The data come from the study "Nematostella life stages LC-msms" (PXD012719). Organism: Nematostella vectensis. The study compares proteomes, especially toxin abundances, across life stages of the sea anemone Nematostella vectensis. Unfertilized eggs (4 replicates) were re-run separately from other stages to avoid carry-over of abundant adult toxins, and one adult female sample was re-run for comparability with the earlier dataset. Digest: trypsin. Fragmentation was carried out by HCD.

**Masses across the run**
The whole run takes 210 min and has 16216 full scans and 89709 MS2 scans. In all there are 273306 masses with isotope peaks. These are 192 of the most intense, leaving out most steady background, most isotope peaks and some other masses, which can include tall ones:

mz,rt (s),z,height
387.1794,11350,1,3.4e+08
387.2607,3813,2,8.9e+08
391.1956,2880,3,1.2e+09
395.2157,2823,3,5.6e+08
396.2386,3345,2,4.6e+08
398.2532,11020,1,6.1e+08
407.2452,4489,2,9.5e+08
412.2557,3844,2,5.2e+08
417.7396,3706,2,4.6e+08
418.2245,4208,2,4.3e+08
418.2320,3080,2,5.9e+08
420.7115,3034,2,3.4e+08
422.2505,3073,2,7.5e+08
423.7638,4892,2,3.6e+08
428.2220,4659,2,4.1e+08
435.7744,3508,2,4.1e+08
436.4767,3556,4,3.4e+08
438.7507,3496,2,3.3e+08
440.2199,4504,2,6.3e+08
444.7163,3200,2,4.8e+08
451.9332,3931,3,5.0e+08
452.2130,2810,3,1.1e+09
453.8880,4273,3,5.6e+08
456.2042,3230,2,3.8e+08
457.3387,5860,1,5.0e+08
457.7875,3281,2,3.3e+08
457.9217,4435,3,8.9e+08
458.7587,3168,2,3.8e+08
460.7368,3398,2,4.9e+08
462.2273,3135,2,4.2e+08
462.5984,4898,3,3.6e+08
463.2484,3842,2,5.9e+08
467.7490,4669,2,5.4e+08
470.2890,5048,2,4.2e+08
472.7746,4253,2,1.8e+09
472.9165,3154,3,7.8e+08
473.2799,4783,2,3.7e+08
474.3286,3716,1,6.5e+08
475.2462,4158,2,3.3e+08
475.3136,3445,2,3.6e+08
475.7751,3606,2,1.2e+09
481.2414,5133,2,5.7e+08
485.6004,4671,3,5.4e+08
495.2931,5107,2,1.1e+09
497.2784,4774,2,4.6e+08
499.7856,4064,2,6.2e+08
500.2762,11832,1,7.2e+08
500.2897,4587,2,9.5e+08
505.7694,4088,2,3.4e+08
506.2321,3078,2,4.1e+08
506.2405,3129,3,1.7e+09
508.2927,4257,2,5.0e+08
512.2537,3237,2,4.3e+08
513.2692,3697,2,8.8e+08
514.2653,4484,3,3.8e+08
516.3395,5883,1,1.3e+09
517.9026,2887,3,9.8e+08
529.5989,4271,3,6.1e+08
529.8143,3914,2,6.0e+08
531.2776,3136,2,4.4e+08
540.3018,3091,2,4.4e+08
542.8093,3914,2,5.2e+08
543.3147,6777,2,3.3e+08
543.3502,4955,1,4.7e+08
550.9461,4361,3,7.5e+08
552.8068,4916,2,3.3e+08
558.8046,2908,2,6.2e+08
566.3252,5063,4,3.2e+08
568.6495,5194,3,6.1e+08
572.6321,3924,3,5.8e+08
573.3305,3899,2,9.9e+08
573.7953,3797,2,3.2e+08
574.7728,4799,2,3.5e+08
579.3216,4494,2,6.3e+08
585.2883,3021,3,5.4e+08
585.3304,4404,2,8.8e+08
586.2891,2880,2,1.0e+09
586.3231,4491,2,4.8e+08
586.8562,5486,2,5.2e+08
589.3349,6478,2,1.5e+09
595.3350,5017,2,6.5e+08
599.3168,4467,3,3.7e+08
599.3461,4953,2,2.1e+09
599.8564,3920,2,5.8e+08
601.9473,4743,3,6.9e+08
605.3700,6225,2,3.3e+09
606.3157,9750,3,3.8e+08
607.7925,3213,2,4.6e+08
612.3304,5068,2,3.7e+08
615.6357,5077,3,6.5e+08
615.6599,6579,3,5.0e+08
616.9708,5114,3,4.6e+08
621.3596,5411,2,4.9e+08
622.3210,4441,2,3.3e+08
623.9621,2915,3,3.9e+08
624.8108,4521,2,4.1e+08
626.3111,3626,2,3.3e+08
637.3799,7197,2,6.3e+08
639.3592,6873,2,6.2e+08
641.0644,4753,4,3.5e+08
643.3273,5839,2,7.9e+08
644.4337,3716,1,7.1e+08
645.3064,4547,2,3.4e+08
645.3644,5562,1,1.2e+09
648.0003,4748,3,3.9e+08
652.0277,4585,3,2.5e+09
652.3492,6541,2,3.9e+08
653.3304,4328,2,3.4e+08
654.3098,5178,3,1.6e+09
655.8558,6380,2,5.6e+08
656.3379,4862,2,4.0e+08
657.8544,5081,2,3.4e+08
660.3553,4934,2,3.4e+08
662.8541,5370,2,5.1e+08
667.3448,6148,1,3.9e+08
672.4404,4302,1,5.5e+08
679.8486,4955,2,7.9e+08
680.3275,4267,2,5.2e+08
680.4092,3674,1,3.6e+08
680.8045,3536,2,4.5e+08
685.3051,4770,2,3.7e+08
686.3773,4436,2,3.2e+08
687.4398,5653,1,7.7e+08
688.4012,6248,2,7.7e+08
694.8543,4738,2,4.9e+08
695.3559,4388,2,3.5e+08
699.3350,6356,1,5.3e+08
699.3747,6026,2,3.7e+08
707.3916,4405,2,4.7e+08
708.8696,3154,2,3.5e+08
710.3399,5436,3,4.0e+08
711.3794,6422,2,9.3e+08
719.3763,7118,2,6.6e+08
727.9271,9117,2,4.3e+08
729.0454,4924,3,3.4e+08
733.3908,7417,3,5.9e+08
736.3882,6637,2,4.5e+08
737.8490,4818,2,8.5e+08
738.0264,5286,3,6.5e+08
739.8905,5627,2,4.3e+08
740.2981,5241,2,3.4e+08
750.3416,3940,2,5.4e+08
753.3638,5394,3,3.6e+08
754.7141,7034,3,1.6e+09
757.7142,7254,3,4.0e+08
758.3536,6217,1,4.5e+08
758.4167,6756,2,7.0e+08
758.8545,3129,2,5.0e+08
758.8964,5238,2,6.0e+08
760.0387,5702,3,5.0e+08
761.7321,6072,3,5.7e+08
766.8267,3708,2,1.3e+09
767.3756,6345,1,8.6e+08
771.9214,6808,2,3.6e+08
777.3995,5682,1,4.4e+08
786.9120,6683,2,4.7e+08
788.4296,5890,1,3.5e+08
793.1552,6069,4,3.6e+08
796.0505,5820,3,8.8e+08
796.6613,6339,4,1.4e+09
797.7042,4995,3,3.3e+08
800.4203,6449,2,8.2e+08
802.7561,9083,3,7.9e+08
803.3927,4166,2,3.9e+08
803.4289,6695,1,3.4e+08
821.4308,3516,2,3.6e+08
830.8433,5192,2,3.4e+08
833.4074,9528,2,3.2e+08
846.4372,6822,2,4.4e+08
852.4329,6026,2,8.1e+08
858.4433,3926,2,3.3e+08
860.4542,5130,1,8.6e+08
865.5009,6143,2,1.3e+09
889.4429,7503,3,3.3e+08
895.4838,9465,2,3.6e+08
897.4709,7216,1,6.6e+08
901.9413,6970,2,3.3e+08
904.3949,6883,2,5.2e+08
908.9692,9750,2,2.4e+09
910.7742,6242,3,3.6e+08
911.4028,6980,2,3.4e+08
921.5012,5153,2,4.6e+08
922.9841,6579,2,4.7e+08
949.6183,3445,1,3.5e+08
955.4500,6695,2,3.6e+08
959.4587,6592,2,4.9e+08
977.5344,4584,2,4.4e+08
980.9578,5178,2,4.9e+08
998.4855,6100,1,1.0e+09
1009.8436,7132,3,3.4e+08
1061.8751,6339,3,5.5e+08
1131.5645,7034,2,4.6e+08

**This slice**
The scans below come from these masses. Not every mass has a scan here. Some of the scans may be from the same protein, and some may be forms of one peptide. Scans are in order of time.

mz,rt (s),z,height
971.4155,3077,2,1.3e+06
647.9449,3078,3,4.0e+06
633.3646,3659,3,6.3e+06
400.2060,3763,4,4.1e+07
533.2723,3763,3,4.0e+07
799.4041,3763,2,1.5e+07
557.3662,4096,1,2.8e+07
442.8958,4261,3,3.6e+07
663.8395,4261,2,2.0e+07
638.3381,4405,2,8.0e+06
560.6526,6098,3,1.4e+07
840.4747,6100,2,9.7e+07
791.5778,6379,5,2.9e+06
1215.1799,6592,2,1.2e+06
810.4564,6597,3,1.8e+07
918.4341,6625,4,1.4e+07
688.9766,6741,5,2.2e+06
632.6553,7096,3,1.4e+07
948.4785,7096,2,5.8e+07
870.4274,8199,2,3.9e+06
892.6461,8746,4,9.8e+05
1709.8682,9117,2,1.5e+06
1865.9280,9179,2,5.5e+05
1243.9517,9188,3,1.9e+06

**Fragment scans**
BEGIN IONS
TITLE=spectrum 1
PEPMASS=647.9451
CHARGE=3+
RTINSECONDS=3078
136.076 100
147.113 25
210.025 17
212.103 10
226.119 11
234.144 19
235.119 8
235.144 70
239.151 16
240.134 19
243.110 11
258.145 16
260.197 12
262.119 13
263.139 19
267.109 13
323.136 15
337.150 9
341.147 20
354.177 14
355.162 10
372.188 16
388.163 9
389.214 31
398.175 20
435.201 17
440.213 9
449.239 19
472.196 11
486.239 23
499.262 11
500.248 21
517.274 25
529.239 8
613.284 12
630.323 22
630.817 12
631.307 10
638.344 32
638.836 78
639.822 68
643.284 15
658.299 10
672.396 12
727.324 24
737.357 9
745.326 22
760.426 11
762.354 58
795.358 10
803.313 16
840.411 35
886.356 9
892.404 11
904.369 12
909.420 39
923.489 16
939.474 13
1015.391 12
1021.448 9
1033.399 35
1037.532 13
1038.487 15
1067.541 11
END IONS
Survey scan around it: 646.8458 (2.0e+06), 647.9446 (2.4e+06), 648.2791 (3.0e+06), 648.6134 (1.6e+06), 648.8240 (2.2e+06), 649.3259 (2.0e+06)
Annotated peaks: imm. Y = 136.076, y(1)+ = 147.113, a(2)+ = 235.144, internal QN = 243.110, y(2)-NH3+ = 258.145, internal FN = 262.119, b(2)+ = 263.139, internal EH = 267.109, y(3)-NH3+ = 372.188, y(3)+ = 389.214, y(4)-H2O+ = 499.262, y(4)-NH3+ = 500.248, y(4)+ = 517.274, b(4)+ = 529.239, b(5)+ = 643.284, y(6)-NH3+ = 745.326, y(6)+ = 762.354, b(6)+ = 803.313, b(7)-H2O+ = 886.356, y(7)-NH3+ = 892.404, b(7)+ = 904.369, y(7)+ = 909.420, b(8)-H2O+ = 1015.391, y(8)-NH3+ = 1021.448, b(8)+ = 1033.399
Suggested sequence: YVEHNC(+57.02)TEFNMQNQK
How sure: very high

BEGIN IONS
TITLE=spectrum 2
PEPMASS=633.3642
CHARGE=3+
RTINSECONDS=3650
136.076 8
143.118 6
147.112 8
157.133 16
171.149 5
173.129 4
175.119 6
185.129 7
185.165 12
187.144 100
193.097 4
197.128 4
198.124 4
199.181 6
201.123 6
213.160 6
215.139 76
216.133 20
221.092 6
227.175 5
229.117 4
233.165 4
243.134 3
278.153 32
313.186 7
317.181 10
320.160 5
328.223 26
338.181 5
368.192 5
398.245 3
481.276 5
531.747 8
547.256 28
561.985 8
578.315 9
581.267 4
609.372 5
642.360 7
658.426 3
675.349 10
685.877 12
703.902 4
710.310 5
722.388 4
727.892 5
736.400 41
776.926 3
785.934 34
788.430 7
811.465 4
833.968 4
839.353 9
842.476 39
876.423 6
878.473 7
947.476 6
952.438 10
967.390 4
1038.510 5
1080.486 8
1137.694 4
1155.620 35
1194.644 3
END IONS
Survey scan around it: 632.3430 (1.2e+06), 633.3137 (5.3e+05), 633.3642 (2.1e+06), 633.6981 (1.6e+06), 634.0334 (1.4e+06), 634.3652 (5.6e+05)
Annotated peaks: y(1)+ = 147.112, internal VT-CO = 173.129, internal LV-CO = 185.165, a(2)+ = 187.144, b(2)-H2O+ = 197.128, internal SK-H2O = 198.124, internal LL-CO = 199.181, internal VT = 201.123, internal LV = 213.160, b(2)+ = 215.139, internal SK = 216.133, internal LL = 227.175, y(2)+ = 278.153, internal SKP = 313.186, internal TSK = 317.181, b(3)+ = 328.223, y(6)++ = 338.181, internal PGNV = 368.192, internal PGNVI = 481.276, y(5)+ = 547.256, y(16)+++ = 561.985, y(11)++ = 578.315, internal PGNVIK = 609.372, y(12)++ = 642.360, y(6)+ = 675.349, y(13)++ = 685.877, y(14)-NH3++ = 727.892, y(14)++ = 736.400, y(15)-H2O++ = 776.926, y(15)++ = 785.934, y(7)+ = 788.430, y(16)-NH3++ = 833.968, y(16)++ = 842.476, y(11)+ = 1155.620
Suggested sequence: TLLVTSKPGNVIKPGDMK
How sure: very high

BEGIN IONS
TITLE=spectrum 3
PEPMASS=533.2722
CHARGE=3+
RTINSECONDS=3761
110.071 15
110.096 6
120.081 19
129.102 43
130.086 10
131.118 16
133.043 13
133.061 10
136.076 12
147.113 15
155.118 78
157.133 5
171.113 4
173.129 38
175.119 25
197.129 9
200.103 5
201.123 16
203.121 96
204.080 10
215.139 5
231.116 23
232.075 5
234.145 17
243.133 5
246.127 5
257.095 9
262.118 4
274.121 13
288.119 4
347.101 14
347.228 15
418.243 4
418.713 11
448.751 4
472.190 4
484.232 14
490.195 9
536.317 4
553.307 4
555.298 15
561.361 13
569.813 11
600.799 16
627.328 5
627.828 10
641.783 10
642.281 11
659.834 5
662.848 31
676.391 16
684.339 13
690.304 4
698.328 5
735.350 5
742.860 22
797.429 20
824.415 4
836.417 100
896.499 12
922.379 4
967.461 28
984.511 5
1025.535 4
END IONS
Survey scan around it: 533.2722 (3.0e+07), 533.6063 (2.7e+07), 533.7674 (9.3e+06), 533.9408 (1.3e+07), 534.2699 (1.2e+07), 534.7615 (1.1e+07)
Annotated peaks: imm. H = 110.071, imm. C(cam) = 133.043, y(1)+ = 175.119, a(2)+ = 246.127, b(2)+ = 274.121, internal C(+57.02)AD = 347.101, y(3)+ = 418.243, y(7)++ = 448.751, y(4)+ = 555.298, y(9)++ = 569.813, y(10)++ = 627.328, y(11)++ = 662.848, y(5)+ = 684.339, y(12)++ = 742.860, y(6)+ = 797.429, y(7)+ = 896.499, y(8)+ = 1025.535
Suggested sequence: IC(+57.02)ADLEVLEHKDR
How sure: very high

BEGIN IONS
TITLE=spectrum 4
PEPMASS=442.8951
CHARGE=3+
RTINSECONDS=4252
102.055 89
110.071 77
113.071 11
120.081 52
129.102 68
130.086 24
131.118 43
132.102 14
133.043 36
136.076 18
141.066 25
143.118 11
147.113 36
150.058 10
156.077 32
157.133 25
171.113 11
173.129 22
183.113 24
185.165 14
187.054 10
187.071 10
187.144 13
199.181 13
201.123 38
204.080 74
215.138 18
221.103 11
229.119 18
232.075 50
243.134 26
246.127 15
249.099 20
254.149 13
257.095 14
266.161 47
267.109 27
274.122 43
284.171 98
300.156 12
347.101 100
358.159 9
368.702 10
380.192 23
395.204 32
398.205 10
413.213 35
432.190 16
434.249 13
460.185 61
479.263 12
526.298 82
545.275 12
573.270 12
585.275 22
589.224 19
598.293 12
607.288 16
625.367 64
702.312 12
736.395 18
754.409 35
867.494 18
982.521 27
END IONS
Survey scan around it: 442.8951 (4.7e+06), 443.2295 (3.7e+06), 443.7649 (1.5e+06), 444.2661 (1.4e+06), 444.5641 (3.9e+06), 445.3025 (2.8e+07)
Against scan 3, the neutral mass is about 271.13 Da lighter. The peaks in common include scan 3's b(2)+. Moved by the same mass: that scan's y(3)+ to 147.113 (y(1)+ here), y(4)+ to 284.171 (y(2)+ here), y(5)+ to 413.213 (y(3)+ here), y(6)+ to 526.298 (y(4)+ here), y(7)+ to 625.367 (y(5)+ here).
Annotated peaks: imm. E = 102.055, imm. H = 110.071, y(1)-H2O+ = 129.102, y(1)-NH3+ = 130.086, imm. C(cam) = 133.043, y(1)+ = 147.113, a(2)+ = 246.127, y(2)-H2O+ = 266.161, b(2)+ = 274.122, y(2)+ = 284.171, internal ADL = 300.156, internal C(+57.02)AD = 347.101, internal DLE = 358.159, y(6)-H2O++ = 368.702, internal LEH = 380.192, y(3)-H2O+ = 395.204, y(3)+ = 413.213, a(4)+ = 432.190, y(7)++ = 434.249, b(4)+ = 460.185, internal VLEH = 479.263, y(4)+ = 526.298, a(5)+ = 545.275, b(5)+ = 573.270, y(10)-H2O++ = 598.293, y(5)+ = 625.367, b(6)+ = 702.312, y(6)-H2O+ = 736.395, y(6)+ = 754.409, y(7)+ = 867.494, y(8)+ = 982.521
Suggested sequence: IC(+57.02)ADLEVLEHK
How sure: very high

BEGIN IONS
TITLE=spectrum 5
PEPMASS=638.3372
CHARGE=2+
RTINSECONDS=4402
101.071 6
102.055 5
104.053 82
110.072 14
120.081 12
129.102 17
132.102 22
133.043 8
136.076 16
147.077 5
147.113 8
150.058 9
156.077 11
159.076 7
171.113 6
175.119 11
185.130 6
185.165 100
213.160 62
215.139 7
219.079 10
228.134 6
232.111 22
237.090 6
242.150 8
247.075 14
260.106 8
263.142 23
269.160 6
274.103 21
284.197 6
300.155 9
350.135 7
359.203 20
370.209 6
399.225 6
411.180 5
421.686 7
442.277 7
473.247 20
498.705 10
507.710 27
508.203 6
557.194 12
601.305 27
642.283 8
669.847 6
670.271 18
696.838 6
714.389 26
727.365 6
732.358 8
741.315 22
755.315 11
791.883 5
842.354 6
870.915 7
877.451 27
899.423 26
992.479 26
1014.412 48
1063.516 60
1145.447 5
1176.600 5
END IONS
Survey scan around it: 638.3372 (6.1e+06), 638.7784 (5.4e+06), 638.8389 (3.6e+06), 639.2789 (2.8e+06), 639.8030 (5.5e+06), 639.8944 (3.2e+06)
Annotated peaks: imm. Q = 101.071, imm. Y = 136.076, y(1)+ = 175.119, a(2)+ = 185.165, b(2)+ = 213.160, b(3)+ = 284.197, internal LAD = 300.155, internal ADY = 350.135, y(3)+ = 359.203, b(4)+ = 399.225, y(4)+ = 473.247, y(5)+ = 601.305, y(6)+ = 714.389, y(7)+ = 877.451, y(8)+ = 992.479, y(9)+ = 1063.516, y(10)+ = 1176.600
Suggested sequence: VLADYLQNPSR
How sure: very high

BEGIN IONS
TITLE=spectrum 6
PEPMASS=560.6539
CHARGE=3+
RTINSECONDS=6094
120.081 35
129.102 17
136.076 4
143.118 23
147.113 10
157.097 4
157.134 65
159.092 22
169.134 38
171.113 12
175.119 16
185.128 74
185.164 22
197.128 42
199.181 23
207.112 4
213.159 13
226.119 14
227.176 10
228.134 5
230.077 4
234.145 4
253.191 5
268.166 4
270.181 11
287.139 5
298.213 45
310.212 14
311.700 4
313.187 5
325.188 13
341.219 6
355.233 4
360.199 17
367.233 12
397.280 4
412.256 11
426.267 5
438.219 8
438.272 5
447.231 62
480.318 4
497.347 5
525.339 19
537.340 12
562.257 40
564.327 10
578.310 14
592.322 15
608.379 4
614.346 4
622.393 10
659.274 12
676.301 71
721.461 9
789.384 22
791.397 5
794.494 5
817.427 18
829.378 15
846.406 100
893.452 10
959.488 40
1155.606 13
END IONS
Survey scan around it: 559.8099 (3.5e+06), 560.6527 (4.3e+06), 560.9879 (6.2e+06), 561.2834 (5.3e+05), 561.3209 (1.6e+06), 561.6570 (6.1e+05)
Annotated peaks: internal VG-CO = 129.102, internal IG-CO = 143.118, internal VG = 157.097, a(2)+ = 157.134, internal PV-CO = 169.134, internal IG = 171.113, y(1)+ = 175.119, b(2)+ = 185.128, internal LV-CO = 185.164, internal PV = 197.128, internal LL-CO = 199.181, internal LV = 213.159, internal GAP = 226.119, internal LL = 227.176, internal LN = 228.134, internal ND = 230.077, internal APV = 268.166, internal LVG = 270.181, b(3)+ = 298.213, internal PVI = 310.212, internal VGAP = 325.188, internal LVGA = 341.219, y(4)+ = 360.199, internal PVIG = 367.233, b(4)+ = 397.280, y(5)+ = 447.231, internal PVIGL = 480.318, a(6)+ = 497.347, b(6)+ = 525.339, y(6)+ = 562.257, y(12)++ = 578.310, b(7)+ = 622.393, y(7)-NH3+ = 659.274, y(7)+ = 676.301, b(8)+ = 721.461, y(8)+ = 789.384, y(9)-NH3+ = 829.378, y(9)+ = 846.406, y(10)+ = 959.488, y(12)+ = 1155.606
Suggested sequence: ALLVGAPVIGLNDSGGAR
How sure: very high

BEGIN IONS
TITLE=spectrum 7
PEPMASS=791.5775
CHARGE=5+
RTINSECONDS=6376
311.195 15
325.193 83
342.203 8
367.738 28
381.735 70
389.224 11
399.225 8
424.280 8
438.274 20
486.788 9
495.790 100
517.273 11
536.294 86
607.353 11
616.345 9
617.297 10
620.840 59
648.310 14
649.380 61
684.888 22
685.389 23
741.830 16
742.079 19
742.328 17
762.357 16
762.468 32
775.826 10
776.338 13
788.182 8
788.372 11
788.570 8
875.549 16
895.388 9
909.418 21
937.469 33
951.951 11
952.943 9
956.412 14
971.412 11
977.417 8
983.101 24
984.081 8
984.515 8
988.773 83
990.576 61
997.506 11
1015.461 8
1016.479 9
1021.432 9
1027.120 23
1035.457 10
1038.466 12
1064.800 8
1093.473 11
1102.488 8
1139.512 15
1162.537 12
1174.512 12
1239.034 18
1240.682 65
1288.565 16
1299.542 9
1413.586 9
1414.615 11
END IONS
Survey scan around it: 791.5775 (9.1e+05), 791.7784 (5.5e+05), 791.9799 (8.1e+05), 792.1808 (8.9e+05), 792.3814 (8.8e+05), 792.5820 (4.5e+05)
Relative to scan 1, this peptide measures about 2012.04 Da heavier. The peaks in common include that scan's y(4)+, y(6)+ and y(7)+.
Annotated peaks: b(5)++ = 325.193, internal LLD = 342.203, b(6)++ = 381.735, b(7)++ = 438.274, b(8)-H2O++ = 486.788, b(8)++ = 495.790, y(4)+ = 517.273, b(4)+ = 536.294, b(11)++ = 616.345, internal PGSFVE = 617.297, y(5)+ = 648.310, b(5)+ = 649.380, y(6)+ = 762.357, b(6)+ = 762.468, y(12)++ = 775.826, precursor-NH3^5 = 788.182, b(7)+ = 875.549, y(7)+ = 909.418, y(23)+++ = 956.412, y(15)++ = 971.412, y(24)+++ = 988.773, b(8)+ = 990.576, y(8)-NH3+ = 1021.432, y(25)+++ = 1027.120, y(16)++ = 1035.457, y(8)+ = 1038.466, y(26)+++ = 1064.800, y(27)+++ = 1102.488, y(9)+ = 1139.512, y(18)++ = 1174.512, y(19)++ = 1239.034, y(20)++ = 1288.565, y(10)+ = 1299.542, y(11)+ = 1413.586
Suggested sequence: ERLHLLLDPGSFVEYDKYVEHNC(+57.02)TEFNMQNQK
How sure: very high

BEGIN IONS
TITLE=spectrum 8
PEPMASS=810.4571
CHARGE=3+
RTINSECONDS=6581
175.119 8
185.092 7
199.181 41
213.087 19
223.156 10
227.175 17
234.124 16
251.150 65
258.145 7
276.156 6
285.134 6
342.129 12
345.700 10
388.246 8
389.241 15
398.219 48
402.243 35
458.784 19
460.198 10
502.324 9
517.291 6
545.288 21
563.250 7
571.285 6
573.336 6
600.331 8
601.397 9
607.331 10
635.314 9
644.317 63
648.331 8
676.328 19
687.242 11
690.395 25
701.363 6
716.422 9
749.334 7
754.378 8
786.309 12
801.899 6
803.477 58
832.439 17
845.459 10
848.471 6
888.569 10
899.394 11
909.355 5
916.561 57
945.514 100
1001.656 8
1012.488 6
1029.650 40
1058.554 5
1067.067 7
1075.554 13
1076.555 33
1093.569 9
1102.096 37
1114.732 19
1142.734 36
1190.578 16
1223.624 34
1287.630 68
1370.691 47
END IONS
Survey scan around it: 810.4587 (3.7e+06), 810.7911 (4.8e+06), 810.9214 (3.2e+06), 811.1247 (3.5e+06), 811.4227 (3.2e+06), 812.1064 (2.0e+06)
Annotated peaks: internal PD-CO = 185.092, a(2)+ = 199.181, internal PD = 213.087, b(2)+ = 227.175, y(2)-H2O+ = 258.145, y(2)+ = 276.156, internal PDE = 342.129, y(3)+ = 389.241, b(7)++ = 402.243, b(8)++ = 458.784, y(4)+ = 502.324, y(5)+ = 601.397, y(11)-H2O++ = 635.314, y(11)++ = 644.317, internal PDETED = 687.242, internal PPRPEI = 690.395, y(6)+ = 716.422, b(7)+ = 803.477, y(7)+ = 845.459, b(15)-H2O++ = 848.471, a(8)+ = 888.569, b(8)+ = 916.561, a(9)+ = 1001.656, b(9)+ = 1029.650, y(9)+ = 1075.554, y(19)++ = 1102.096, a(10)+ = 1114.732, b(10)+ = 1142.734, y(10)+ = 1190.578, y(11)+ = 1287.630
Suggested sequence: LLPPRPEIIIPDETEDVILEK
How sure: very high

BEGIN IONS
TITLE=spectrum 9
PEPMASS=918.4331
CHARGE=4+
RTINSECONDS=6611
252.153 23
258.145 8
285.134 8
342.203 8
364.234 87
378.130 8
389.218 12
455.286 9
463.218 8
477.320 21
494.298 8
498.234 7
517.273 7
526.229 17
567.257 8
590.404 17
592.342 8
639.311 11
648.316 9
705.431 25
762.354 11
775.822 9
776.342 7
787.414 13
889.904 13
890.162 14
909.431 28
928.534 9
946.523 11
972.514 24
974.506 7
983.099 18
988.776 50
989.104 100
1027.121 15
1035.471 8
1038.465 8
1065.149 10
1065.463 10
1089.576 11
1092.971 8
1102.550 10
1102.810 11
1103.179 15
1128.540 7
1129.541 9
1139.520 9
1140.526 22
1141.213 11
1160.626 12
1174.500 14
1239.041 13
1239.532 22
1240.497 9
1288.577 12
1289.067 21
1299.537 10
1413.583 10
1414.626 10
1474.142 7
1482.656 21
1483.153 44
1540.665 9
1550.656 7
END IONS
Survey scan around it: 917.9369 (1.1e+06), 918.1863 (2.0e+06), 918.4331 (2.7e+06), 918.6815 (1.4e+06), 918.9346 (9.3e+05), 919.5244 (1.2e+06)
Annotated peaks: y(2)-NH3+ = 258.145, internal LLD = 342.203, b(3)+ = 364.234, y(3)+ = 389.218, internal LLLD = 455.286, internal SFVE = 463.218, b(4)+ = 477.320, y(4)+ = 517.273, b(5)+ = 590.404, y(5)+ = 648.316, b(6)+ = 705.431, y(6)+ = 762.354, y(12)++ = 775.822, y(7)+ = 909.431, b(9)-H2O+ = 928.534, b(9)+ = 946.523, y(24)+++ = 988.776, y(24)+++ iso1 = 989.104, y(25)+++ = 1027.121, y(16)++ = 1035.471, y(8)+ = 1038.465, y(17)++ = 1092.971, y(9)+ = 1139.520, y(9)+ iso1 = 1140.526, y(18)++ = 1174.500, y(19)++ = 1239.041, y(20)++ = 1288.577, y(10)+ = 1299.537, y(11)+ = 1413.583, y(24)-NH3++ = 1474.142, y(24)++ = 1482.656, y(24)++ iso1 = 1483.153, y(12)+ = 1550.656
Suggested sequence: LHLLLDPGSFVEYDKYVEHNC(+57.02)TEFNMQNQK picked at isotope +2
How sure: very high

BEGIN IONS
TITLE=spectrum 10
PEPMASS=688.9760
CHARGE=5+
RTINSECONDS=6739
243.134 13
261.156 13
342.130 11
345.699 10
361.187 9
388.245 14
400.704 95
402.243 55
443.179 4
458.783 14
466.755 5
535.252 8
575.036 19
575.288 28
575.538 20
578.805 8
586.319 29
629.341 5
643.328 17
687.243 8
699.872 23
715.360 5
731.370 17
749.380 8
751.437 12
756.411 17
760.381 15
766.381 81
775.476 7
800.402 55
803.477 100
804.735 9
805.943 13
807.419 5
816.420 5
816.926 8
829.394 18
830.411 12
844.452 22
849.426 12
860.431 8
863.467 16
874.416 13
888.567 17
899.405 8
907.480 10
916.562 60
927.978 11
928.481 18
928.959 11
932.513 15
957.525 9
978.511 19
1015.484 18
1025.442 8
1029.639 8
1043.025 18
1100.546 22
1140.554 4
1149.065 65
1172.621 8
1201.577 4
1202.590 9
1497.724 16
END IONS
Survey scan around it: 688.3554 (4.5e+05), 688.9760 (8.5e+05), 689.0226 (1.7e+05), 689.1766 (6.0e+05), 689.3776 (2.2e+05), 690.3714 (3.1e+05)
Annotated peaks: internal EI = 243.134, internal PDE = 342.130, y(6)++ = 400.704, b(7)++ = 402.243, internal PDET = 443.179, b(8)++ = 458.783, y(9)++ = 578.805, y(10)++ = 643.328, internal PDETED = 687.243, y(11)++ = 699.872, y(12)++ = 756.411, y(19)+++ = 766.381, y(6)+ = 800.402, b(7)+ = 803.477, y(13)++ = 805.943, y(14)++ = 863.467, a(8)+ = 888.567, b(8)+ = 916.562, y(15)++ = 927.978, y(15)++ iso1 = 928.481, y(16)++ = 978.511, b(9)+ = 1029.639, y(17)++ = 1043.025, y(18)++ = 1100.546, y(19)-NH3++ = 1140.554, y(19)++ = 1149.065
Suggested sequence: LLPPRPEIIIPDETEDVILEKIDPEENRR picked at isotope +2
How sure: very high

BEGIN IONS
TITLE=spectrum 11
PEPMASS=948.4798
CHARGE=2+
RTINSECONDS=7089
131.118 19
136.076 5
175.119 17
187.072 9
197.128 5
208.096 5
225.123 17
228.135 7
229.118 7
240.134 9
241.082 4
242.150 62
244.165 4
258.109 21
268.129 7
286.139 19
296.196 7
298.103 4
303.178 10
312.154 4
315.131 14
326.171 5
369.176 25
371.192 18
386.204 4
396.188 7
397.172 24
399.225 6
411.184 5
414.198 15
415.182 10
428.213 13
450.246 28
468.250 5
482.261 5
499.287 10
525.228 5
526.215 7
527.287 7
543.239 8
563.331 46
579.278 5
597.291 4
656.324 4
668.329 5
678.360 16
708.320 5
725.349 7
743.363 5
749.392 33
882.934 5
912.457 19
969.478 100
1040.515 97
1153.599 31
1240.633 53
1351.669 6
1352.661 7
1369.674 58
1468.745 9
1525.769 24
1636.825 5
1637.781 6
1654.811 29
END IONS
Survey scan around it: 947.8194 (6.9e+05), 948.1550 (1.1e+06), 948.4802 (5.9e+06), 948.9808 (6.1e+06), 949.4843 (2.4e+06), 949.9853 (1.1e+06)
Annotated peaks: imm. Y = 136.076, y(1)+ = 175.119, internal EG = 187.072, b(2)-NH3+ = 225.123, internal VE = 229.118, b(2)+ = 242.150, internal QE = 258.109, internal EGV-H2O = 268.129, internal EGV = 286.139, y(2)+ = 303.178, internal QEG = 315.131, b(3)+ = 371.192, b(4)-NH3+ = 411.184, internal QEGV = 414.198, internal EGVE = 415.182, b(4)+ = 428.213, y(3)+ = 450.246, a(5)+ = 499.287, b(5)+ = 527.287, y(4)+ = 563.331, b(6)+ = 656.324, y(5)+ = 678.360, b(7)-H2O+ = 725.349, b(7)+ = 743.363, y(6)+ = 749.392, y(16)-H2O++ = 882.934, y(7)+ = 912.457, y(8)+ = 969.478, y(9)+ = 1040.515, y(10)+ = 1153.599, y(11)+ = 1240.633, y(12)-H2O+ = 1351.669, y(12)+ = 1369.674, y(13)+ = 1468.745, y(14)+ = 1525.769, y(15)-NH3+ = 1637.781, y(15)+ = 1654.811
Suggested sequence: IQEGVESLAGYADIFQR
How sure: very high

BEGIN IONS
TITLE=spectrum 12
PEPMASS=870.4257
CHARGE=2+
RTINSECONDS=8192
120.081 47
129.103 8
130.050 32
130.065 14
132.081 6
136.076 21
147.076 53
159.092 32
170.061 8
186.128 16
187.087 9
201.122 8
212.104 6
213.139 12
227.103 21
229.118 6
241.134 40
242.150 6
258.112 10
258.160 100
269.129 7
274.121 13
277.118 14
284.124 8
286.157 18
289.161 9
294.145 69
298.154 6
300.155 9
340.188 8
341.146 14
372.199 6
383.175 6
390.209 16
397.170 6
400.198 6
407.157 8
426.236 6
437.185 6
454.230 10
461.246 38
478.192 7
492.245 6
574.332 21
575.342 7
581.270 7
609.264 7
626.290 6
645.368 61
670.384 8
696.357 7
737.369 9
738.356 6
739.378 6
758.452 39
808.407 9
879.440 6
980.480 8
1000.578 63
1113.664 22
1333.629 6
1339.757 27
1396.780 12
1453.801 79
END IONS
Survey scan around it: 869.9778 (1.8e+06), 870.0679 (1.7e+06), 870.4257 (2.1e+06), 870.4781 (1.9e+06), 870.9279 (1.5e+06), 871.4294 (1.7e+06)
Annotated peaks: imm. F = 120.081, y(1)-NH3+ = 130.050, imm. Y = 136.076, y(1)+ = 147.076, b(2)+ = 242.150, y(2)-NH3+ = 277.118, y(2)+ = 294.145, internal ADI = 300.155, y(3)-NH3+ = 390.209, internal GYAD = 407.157, y(6)-H2O+ = 738.356, y(9)-NH3+ = 980.480, b(13)+ = 1333.629
Suggested sequence: IQEGVESLAGYADIFQ
How sure: moderate

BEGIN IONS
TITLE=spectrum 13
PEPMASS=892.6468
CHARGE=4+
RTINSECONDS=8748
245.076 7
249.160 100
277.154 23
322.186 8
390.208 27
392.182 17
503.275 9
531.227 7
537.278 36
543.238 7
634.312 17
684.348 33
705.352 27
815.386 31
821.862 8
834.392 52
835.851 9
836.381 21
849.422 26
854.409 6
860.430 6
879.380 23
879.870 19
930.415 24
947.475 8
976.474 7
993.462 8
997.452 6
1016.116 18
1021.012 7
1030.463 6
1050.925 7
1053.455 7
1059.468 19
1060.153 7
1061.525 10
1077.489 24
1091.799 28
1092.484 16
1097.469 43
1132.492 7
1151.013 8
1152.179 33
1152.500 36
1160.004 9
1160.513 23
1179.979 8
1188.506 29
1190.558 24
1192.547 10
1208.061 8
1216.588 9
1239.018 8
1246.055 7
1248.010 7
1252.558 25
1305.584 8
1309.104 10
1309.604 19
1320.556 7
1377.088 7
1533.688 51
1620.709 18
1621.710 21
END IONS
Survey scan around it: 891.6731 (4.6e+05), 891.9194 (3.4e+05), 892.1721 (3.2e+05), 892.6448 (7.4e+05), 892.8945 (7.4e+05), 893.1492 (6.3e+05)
Annotated peaks: internal DE = 245.076, a(2)+ = 249.160, b(2)+ = 277.154, y(4)+ = 390.208, b(3)+ = 392.182, y(5)+ = 537.278, y(6)+ = 684.348, y(7)+ = 815.386, y(15)++ = 879.380, y(8)+ = 930.415, y(30)+++ = 1016.116, y(9)-H2O+ = 1059.468, y(9)+ = 1077.489, y(32)+++ = 1097.469, y(22)-H2O++ = 1151.013, y(22)++ = 1160.004, y(22)++ iso1 = 1160.513, b(24)-H2O++ = 1179.979, y(23)++ = 1188.506, y(10)+ = 1190.558, y(24)++ = 1252.558, b(13)+ = 1305.584, y(25)++ = 1309.104, y(25)++ iso1 = 1309.604, y(13)+ = 1533.688, y(14)+ = 1620.709, y(14)+ iso1 = 1621.710
Suggested sequence: IYDEGGEDAIKGGGEGGGFHSPMDIFDMFFGTGR picked at isotope +1
How sure: very high

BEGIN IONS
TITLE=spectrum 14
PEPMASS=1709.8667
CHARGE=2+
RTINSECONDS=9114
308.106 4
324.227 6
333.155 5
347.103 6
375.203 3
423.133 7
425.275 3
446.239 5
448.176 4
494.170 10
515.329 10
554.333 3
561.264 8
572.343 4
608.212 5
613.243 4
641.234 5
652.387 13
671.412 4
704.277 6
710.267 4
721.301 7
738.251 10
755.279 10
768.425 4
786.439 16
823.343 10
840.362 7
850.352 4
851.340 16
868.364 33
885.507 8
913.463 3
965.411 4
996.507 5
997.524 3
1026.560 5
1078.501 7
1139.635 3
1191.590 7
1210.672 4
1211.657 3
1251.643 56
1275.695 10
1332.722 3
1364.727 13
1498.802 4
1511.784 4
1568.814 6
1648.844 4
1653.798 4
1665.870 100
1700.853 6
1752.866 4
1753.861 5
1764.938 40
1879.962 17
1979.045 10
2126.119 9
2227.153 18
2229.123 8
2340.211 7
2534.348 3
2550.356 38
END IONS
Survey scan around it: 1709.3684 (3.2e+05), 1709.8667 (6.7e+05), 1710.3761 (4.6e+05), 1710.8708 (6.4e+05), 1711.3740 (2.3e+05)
Annotated peaks: b(2)+ = 308.106, internal IPI = 324.227, internal AFN = 333.155, internal C(+57.02)DA = 347.103, internal FNI = 375.203, b(3)+ = 423.133, internal PIIT = 425.275, internal AFNI = 446.239, b(4)+ = 494.170, y(5)+ = 515.329, internal PIITF = 572.343, a(5)+ = 613.243, b(5)+ = 641.234, y(6)+ = 652.387, internal PIITFV = 671.412, b(6)-NH3+ = 738.251, b(6)+ = 755.279, b(7)-H2O+ = 850.352, b(7)-NH3+ = 851.340, b(7)+ = 868.364, b(8)+ = 965.411, b(9)+ = 1078.501, b(10)+ = 1191.590, y(12)+ = 1251.643, y(24)++ = 1275.695, y(13)+ = 1364.727, y(14)+ = 1511.784, y(15)+ = 1568.814, y(16)-NH3+ = 1648.844, b(14)+ = 1653.798, y(16)+ = 1665.870, precursor-NH3++ = 1700.853, b(15)+ = 1752.866, b(15)+ iso1 = 1753.861, y(17)+ = 1764.938, y(18)+ = 1879.962, y(19)+ = 1979.045, y(21)+ = 2227.153, y(24)+ = 2550.356
Suggested sequence: FC(+57.02)DAFNIPIITFVDVPGFLPGTSQEHGGIIR picked at isotope +1
How sure: very high

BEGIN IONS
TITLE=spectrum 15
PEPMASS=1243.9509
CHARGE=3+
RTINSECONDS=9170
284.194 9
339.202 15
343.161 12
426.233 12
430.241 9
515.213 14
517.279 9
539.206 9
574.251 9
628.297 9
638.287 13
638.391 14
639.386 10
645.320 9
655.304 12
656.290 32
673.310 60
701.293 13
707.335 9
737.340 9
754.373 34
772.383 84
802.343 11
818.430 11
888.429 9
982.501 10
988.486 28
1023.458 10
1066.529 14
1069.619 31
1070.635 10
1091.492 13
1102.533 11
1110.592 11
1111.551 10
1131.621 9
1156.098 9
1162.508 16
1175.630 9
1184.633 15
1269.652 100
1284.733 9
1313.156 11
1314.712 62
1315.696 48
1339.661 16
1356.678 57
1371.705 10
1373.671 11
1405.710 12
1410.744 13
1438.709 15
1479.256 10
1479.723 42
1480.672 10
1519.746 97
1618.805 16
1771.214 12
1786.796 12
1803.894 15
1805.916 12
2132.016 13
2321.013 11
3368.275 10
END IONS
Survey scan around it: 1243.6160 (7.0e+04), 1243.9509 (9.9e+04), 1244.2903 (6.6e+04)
Annotated peaks: b(3)+ = 343.161, b(6)+ = 574.251, a(7)+ = 645.320, b(7)-H2O+ = 655.304, b(7)-NH3+ = 656.290, b(7)+ = 673.310, b(8)-H2O+ = 754.373, b(8)+ = 772.383, y(8)+ = 988.486, y(20)++ = 1066.529, b(11)+ = 1111.551, y(11)+ = 1269.652, y(12)-NH3+ = 1339.661, y(12)+ = 1356.678, b(14)+ = 1410.744, y(28)++ = 1479.723, y(13)+ = 1519.746, y(14)+ = 1618.805, y(17)+ = 1803.894, y(20)+ = 2132.016
Suggested sequence: NVESSGVVPQ(+0.98)ISLVMGPC(+57.02)AGGAVYSPAITDFTFMVK
How sure: moderate

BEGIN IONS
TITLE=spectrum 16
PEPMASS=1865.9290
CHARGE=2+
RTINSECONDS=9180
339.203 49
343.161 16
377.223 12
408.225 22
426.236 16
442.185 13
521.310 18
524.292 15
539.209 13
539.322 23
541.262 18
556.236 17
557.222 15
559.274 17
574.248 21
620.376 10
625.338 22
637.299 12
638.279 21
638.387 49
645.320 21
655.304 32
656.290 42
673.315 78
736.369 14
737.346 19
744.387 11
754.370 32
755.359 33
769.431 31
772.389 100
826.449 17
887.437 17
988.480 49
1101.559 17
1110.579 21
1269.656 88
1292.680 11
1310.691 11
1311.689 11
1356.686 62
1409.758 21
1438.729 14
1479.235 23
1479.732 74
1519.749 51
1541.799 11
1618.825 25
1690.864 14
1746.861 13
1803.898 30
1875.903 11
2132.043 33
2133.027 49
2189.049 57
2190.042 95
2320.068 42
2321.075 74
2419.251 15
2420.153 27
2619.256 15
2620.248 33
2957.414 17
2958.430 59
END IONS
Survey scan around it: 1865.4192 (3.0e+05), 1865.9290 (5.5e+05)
Annotated peaks: internal PQI = 339.203, b(3)+ = 343.161, y(3)+ = 377.223, internal PQIS = 426.236, y(4)+ = 524.292, internal PQISL = 539.322, b(6)-H2O+ = 556.236, b(6)-NH3+ = 557.222, b(6)+ = 574.248, y(5)+ = 625.338, internal PQISLV = 638.387, a(7)+ = 645.320, b(7)-H2O+ = 655.304, b(7)-NH3+ = 656.290, b(7)+ = 673.315, a(8)+ = 744.387, b(8)-H2O+ = 754.370, b(8)-NH3+ = 755.359, b(8)+ = 772.389, y(7)+ = 887.437, y(8)+ = 988.480, y(9)+ = 1101.559, b(11)+ = 1110.579, y(11)+ = 1269.656, b(13)-H2O+ = 1292.680, b(13)+ = 1310.691, b(13)+ iso1 = 1311.689, y(12)+ = 1356.686, b(14)+ = 1409.758, y(28)++ = 1479.235, y(28)++ iso1 = 1479.732, y(13)+ = 1519.749, y(14)+ = 1618.825, y(16)+ = 1746.861, y(17)+ = 1803.898, y(20)+ = 2132.043, y(21)+ = 2189.049, y(21)+ iso1 = 2190.042, y(22)+ = 2320.068, y(22)+ iso1 = 2321.075, y(25)+ = 2619.256, y(25)+ iso1 = 2620.248, b(30)+ = 2957.414, b(30)+ iso1 = 2958.430
Suggested sequence: NVESSGVVPQISLVMGPC(+57.02)AGGAVYSPAITDFTFMVK picked at isotope +2
How sure: very high

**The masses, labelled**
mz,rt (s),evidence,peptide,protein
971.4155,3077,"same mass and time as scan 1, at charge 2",YVEHNC(+57.02)TEFNMQNQK,"Propionyl-CoA carboxylase beta chain, mitochondrial (A7SED5)"
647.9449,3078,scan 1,YVEHNC(+57.02)TEFNMQNQK,"Propionyl-CoA carboxylase beta chain, mitochondrial (A7SED5)"
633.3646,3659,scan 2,TLLVTSKPGNVIKPGDMK,DnaJ homolog subfamily A member 1 (A7RZ26)
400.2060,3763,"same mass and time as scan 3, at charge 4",IC(+57.02)ADLEVLEHKDR,"Propionyl-CoA carboxylase beta chain, mitochondrial (A7SED5)"
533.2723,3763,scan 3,IC(+57.02)ADLEVLEHKDR,"Propionyl-CoA carboxylase beta chain, mitochondrial (A7SED5)"
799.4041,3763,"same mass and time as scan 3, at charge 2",IC(+57.02)ADLEVLEHKDR,"Propionyl-CoA carboxylase beta chain, mitochondrial (A7SED5)"
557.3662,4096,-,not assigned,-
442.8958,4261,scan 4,IC(+57.02)ADLEVLEHK,"Propionyl-CoA carboxylase beta chain, mitochondrial (A7SED5)"
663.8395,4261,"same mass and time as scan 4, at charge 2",IC(+57.02)ADLEVLEHK,"Propionyl-CoA carboxylase beta chain, mitochondrial (A7SED5)"
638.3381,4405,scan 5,VLADYLQNPSR,Coatomer subunit epsilon (A7SPR7)
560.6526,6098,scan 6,ALLVGAPVIGLNDSGGAR,"Propionyl-CoA carboxylase beta chain, mitochondrial (A7SED5)"
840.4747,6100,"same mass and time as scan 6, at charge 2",ALLVGAPVIGLNDSGGAR,"Propionyl-CoA carboxylase beta chain, mitochondrial (A7SED5)"
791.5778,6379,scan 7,ERLHLLLDPGSFVEYDKYVEHNC(+57.02)TEFNMQNQK,"Propionyl-CoA carboxylase beta chain, mitochondrial (A7SED5)"
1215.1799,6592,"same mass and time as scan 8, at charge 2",LLPPRPEIIIPDETEDVILEK,DnaJ homolog subfamily A member 1 (A7RZ26)
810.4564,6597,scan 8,LLPPRPEIIIPDETEDVILEK,DnaJ homolog subfamily A member 1 (A7RZ26)
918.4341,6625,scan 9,LHLLLDPGSFVEYDKYVEHNC(+57.02)TEFNMQNQK picked at isotope +2,"Propionyl-CoA carboxylase beta chain, mitochondrial (A7SED5)"
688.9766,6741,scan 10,LLPPRPEIIIPDETEDVILEKIDPEENRR picked at isotope +2,DnaJ homolog subfamily A member 1 (A7RZ26)
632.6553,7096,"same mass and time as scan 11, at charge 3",IQEGVESLAGYADIFQR,"Propionyl-CoA carboxylase beta chain, mitochondrial (A7SED5)"
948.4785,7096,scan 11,IQEGVESLAGYADIFQR,"Propionyl-CoA carboxylase beta chain, mitochondrial (A7SED5)"
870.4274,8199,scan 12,IQEGVESLAGYADIFQ (uncertain),"Propionyl-CoA carboxylase beta chain, mitochondrial (A7SED5), if the peptide is right"
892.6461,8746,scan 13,IYDEGGEDAIKGGGEGGGFHSPMDIFDMFFGTGR picked at isotope +1,DnaJ homolog subfamily A member 1 (A7RZ26)
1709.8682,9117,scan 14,FC(+57.02)DAFNIPIITFVDVPGFLPGTSQEHGGIIR picked at isotope +1,"Propionyl-CoA carboxylase beta chain, mitochondrial (A7SED5)"
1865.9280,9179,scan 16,NVESSGVVPQISLVMGPC(+57.02)AGGAVYSPAITDFTFMVK picked at isotope +2,"Propionyl-CoA carboxylase beta chain, mitochondrial (A7SED5)"
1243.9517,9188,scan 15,NVESSGVVPQ(+0.98)ISLVMGPC(+57.02)AGGAVYSPAITDFTFMVK (uncertain),"Propionyl-CoA carboxylase beta chain, mitochondrial (A7SED5), if the peptide is right"

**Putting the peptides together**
- Scans 1, 3, 4, 6, 7, 9, 11, 14 and 16: 9 peptides of Propionyl-CoA carboxylase beta chain, mitochondrial (NEMVEDRAFT_v1g188859, A7SED5). These scans cover residues 78-109, 156-226, 388-418 and 523-535 of its 547 residues. Scans 12 and 15 may belong here too.
- Scans 2, 8, 10 and 13: 4 peptides of DnaJ homolog subfamily A member 1 (NEMVEDRAFT_v1g241689, A7RZ26). These scans cover residues 63-96, 285-302 and 346-374 of its 403 residues.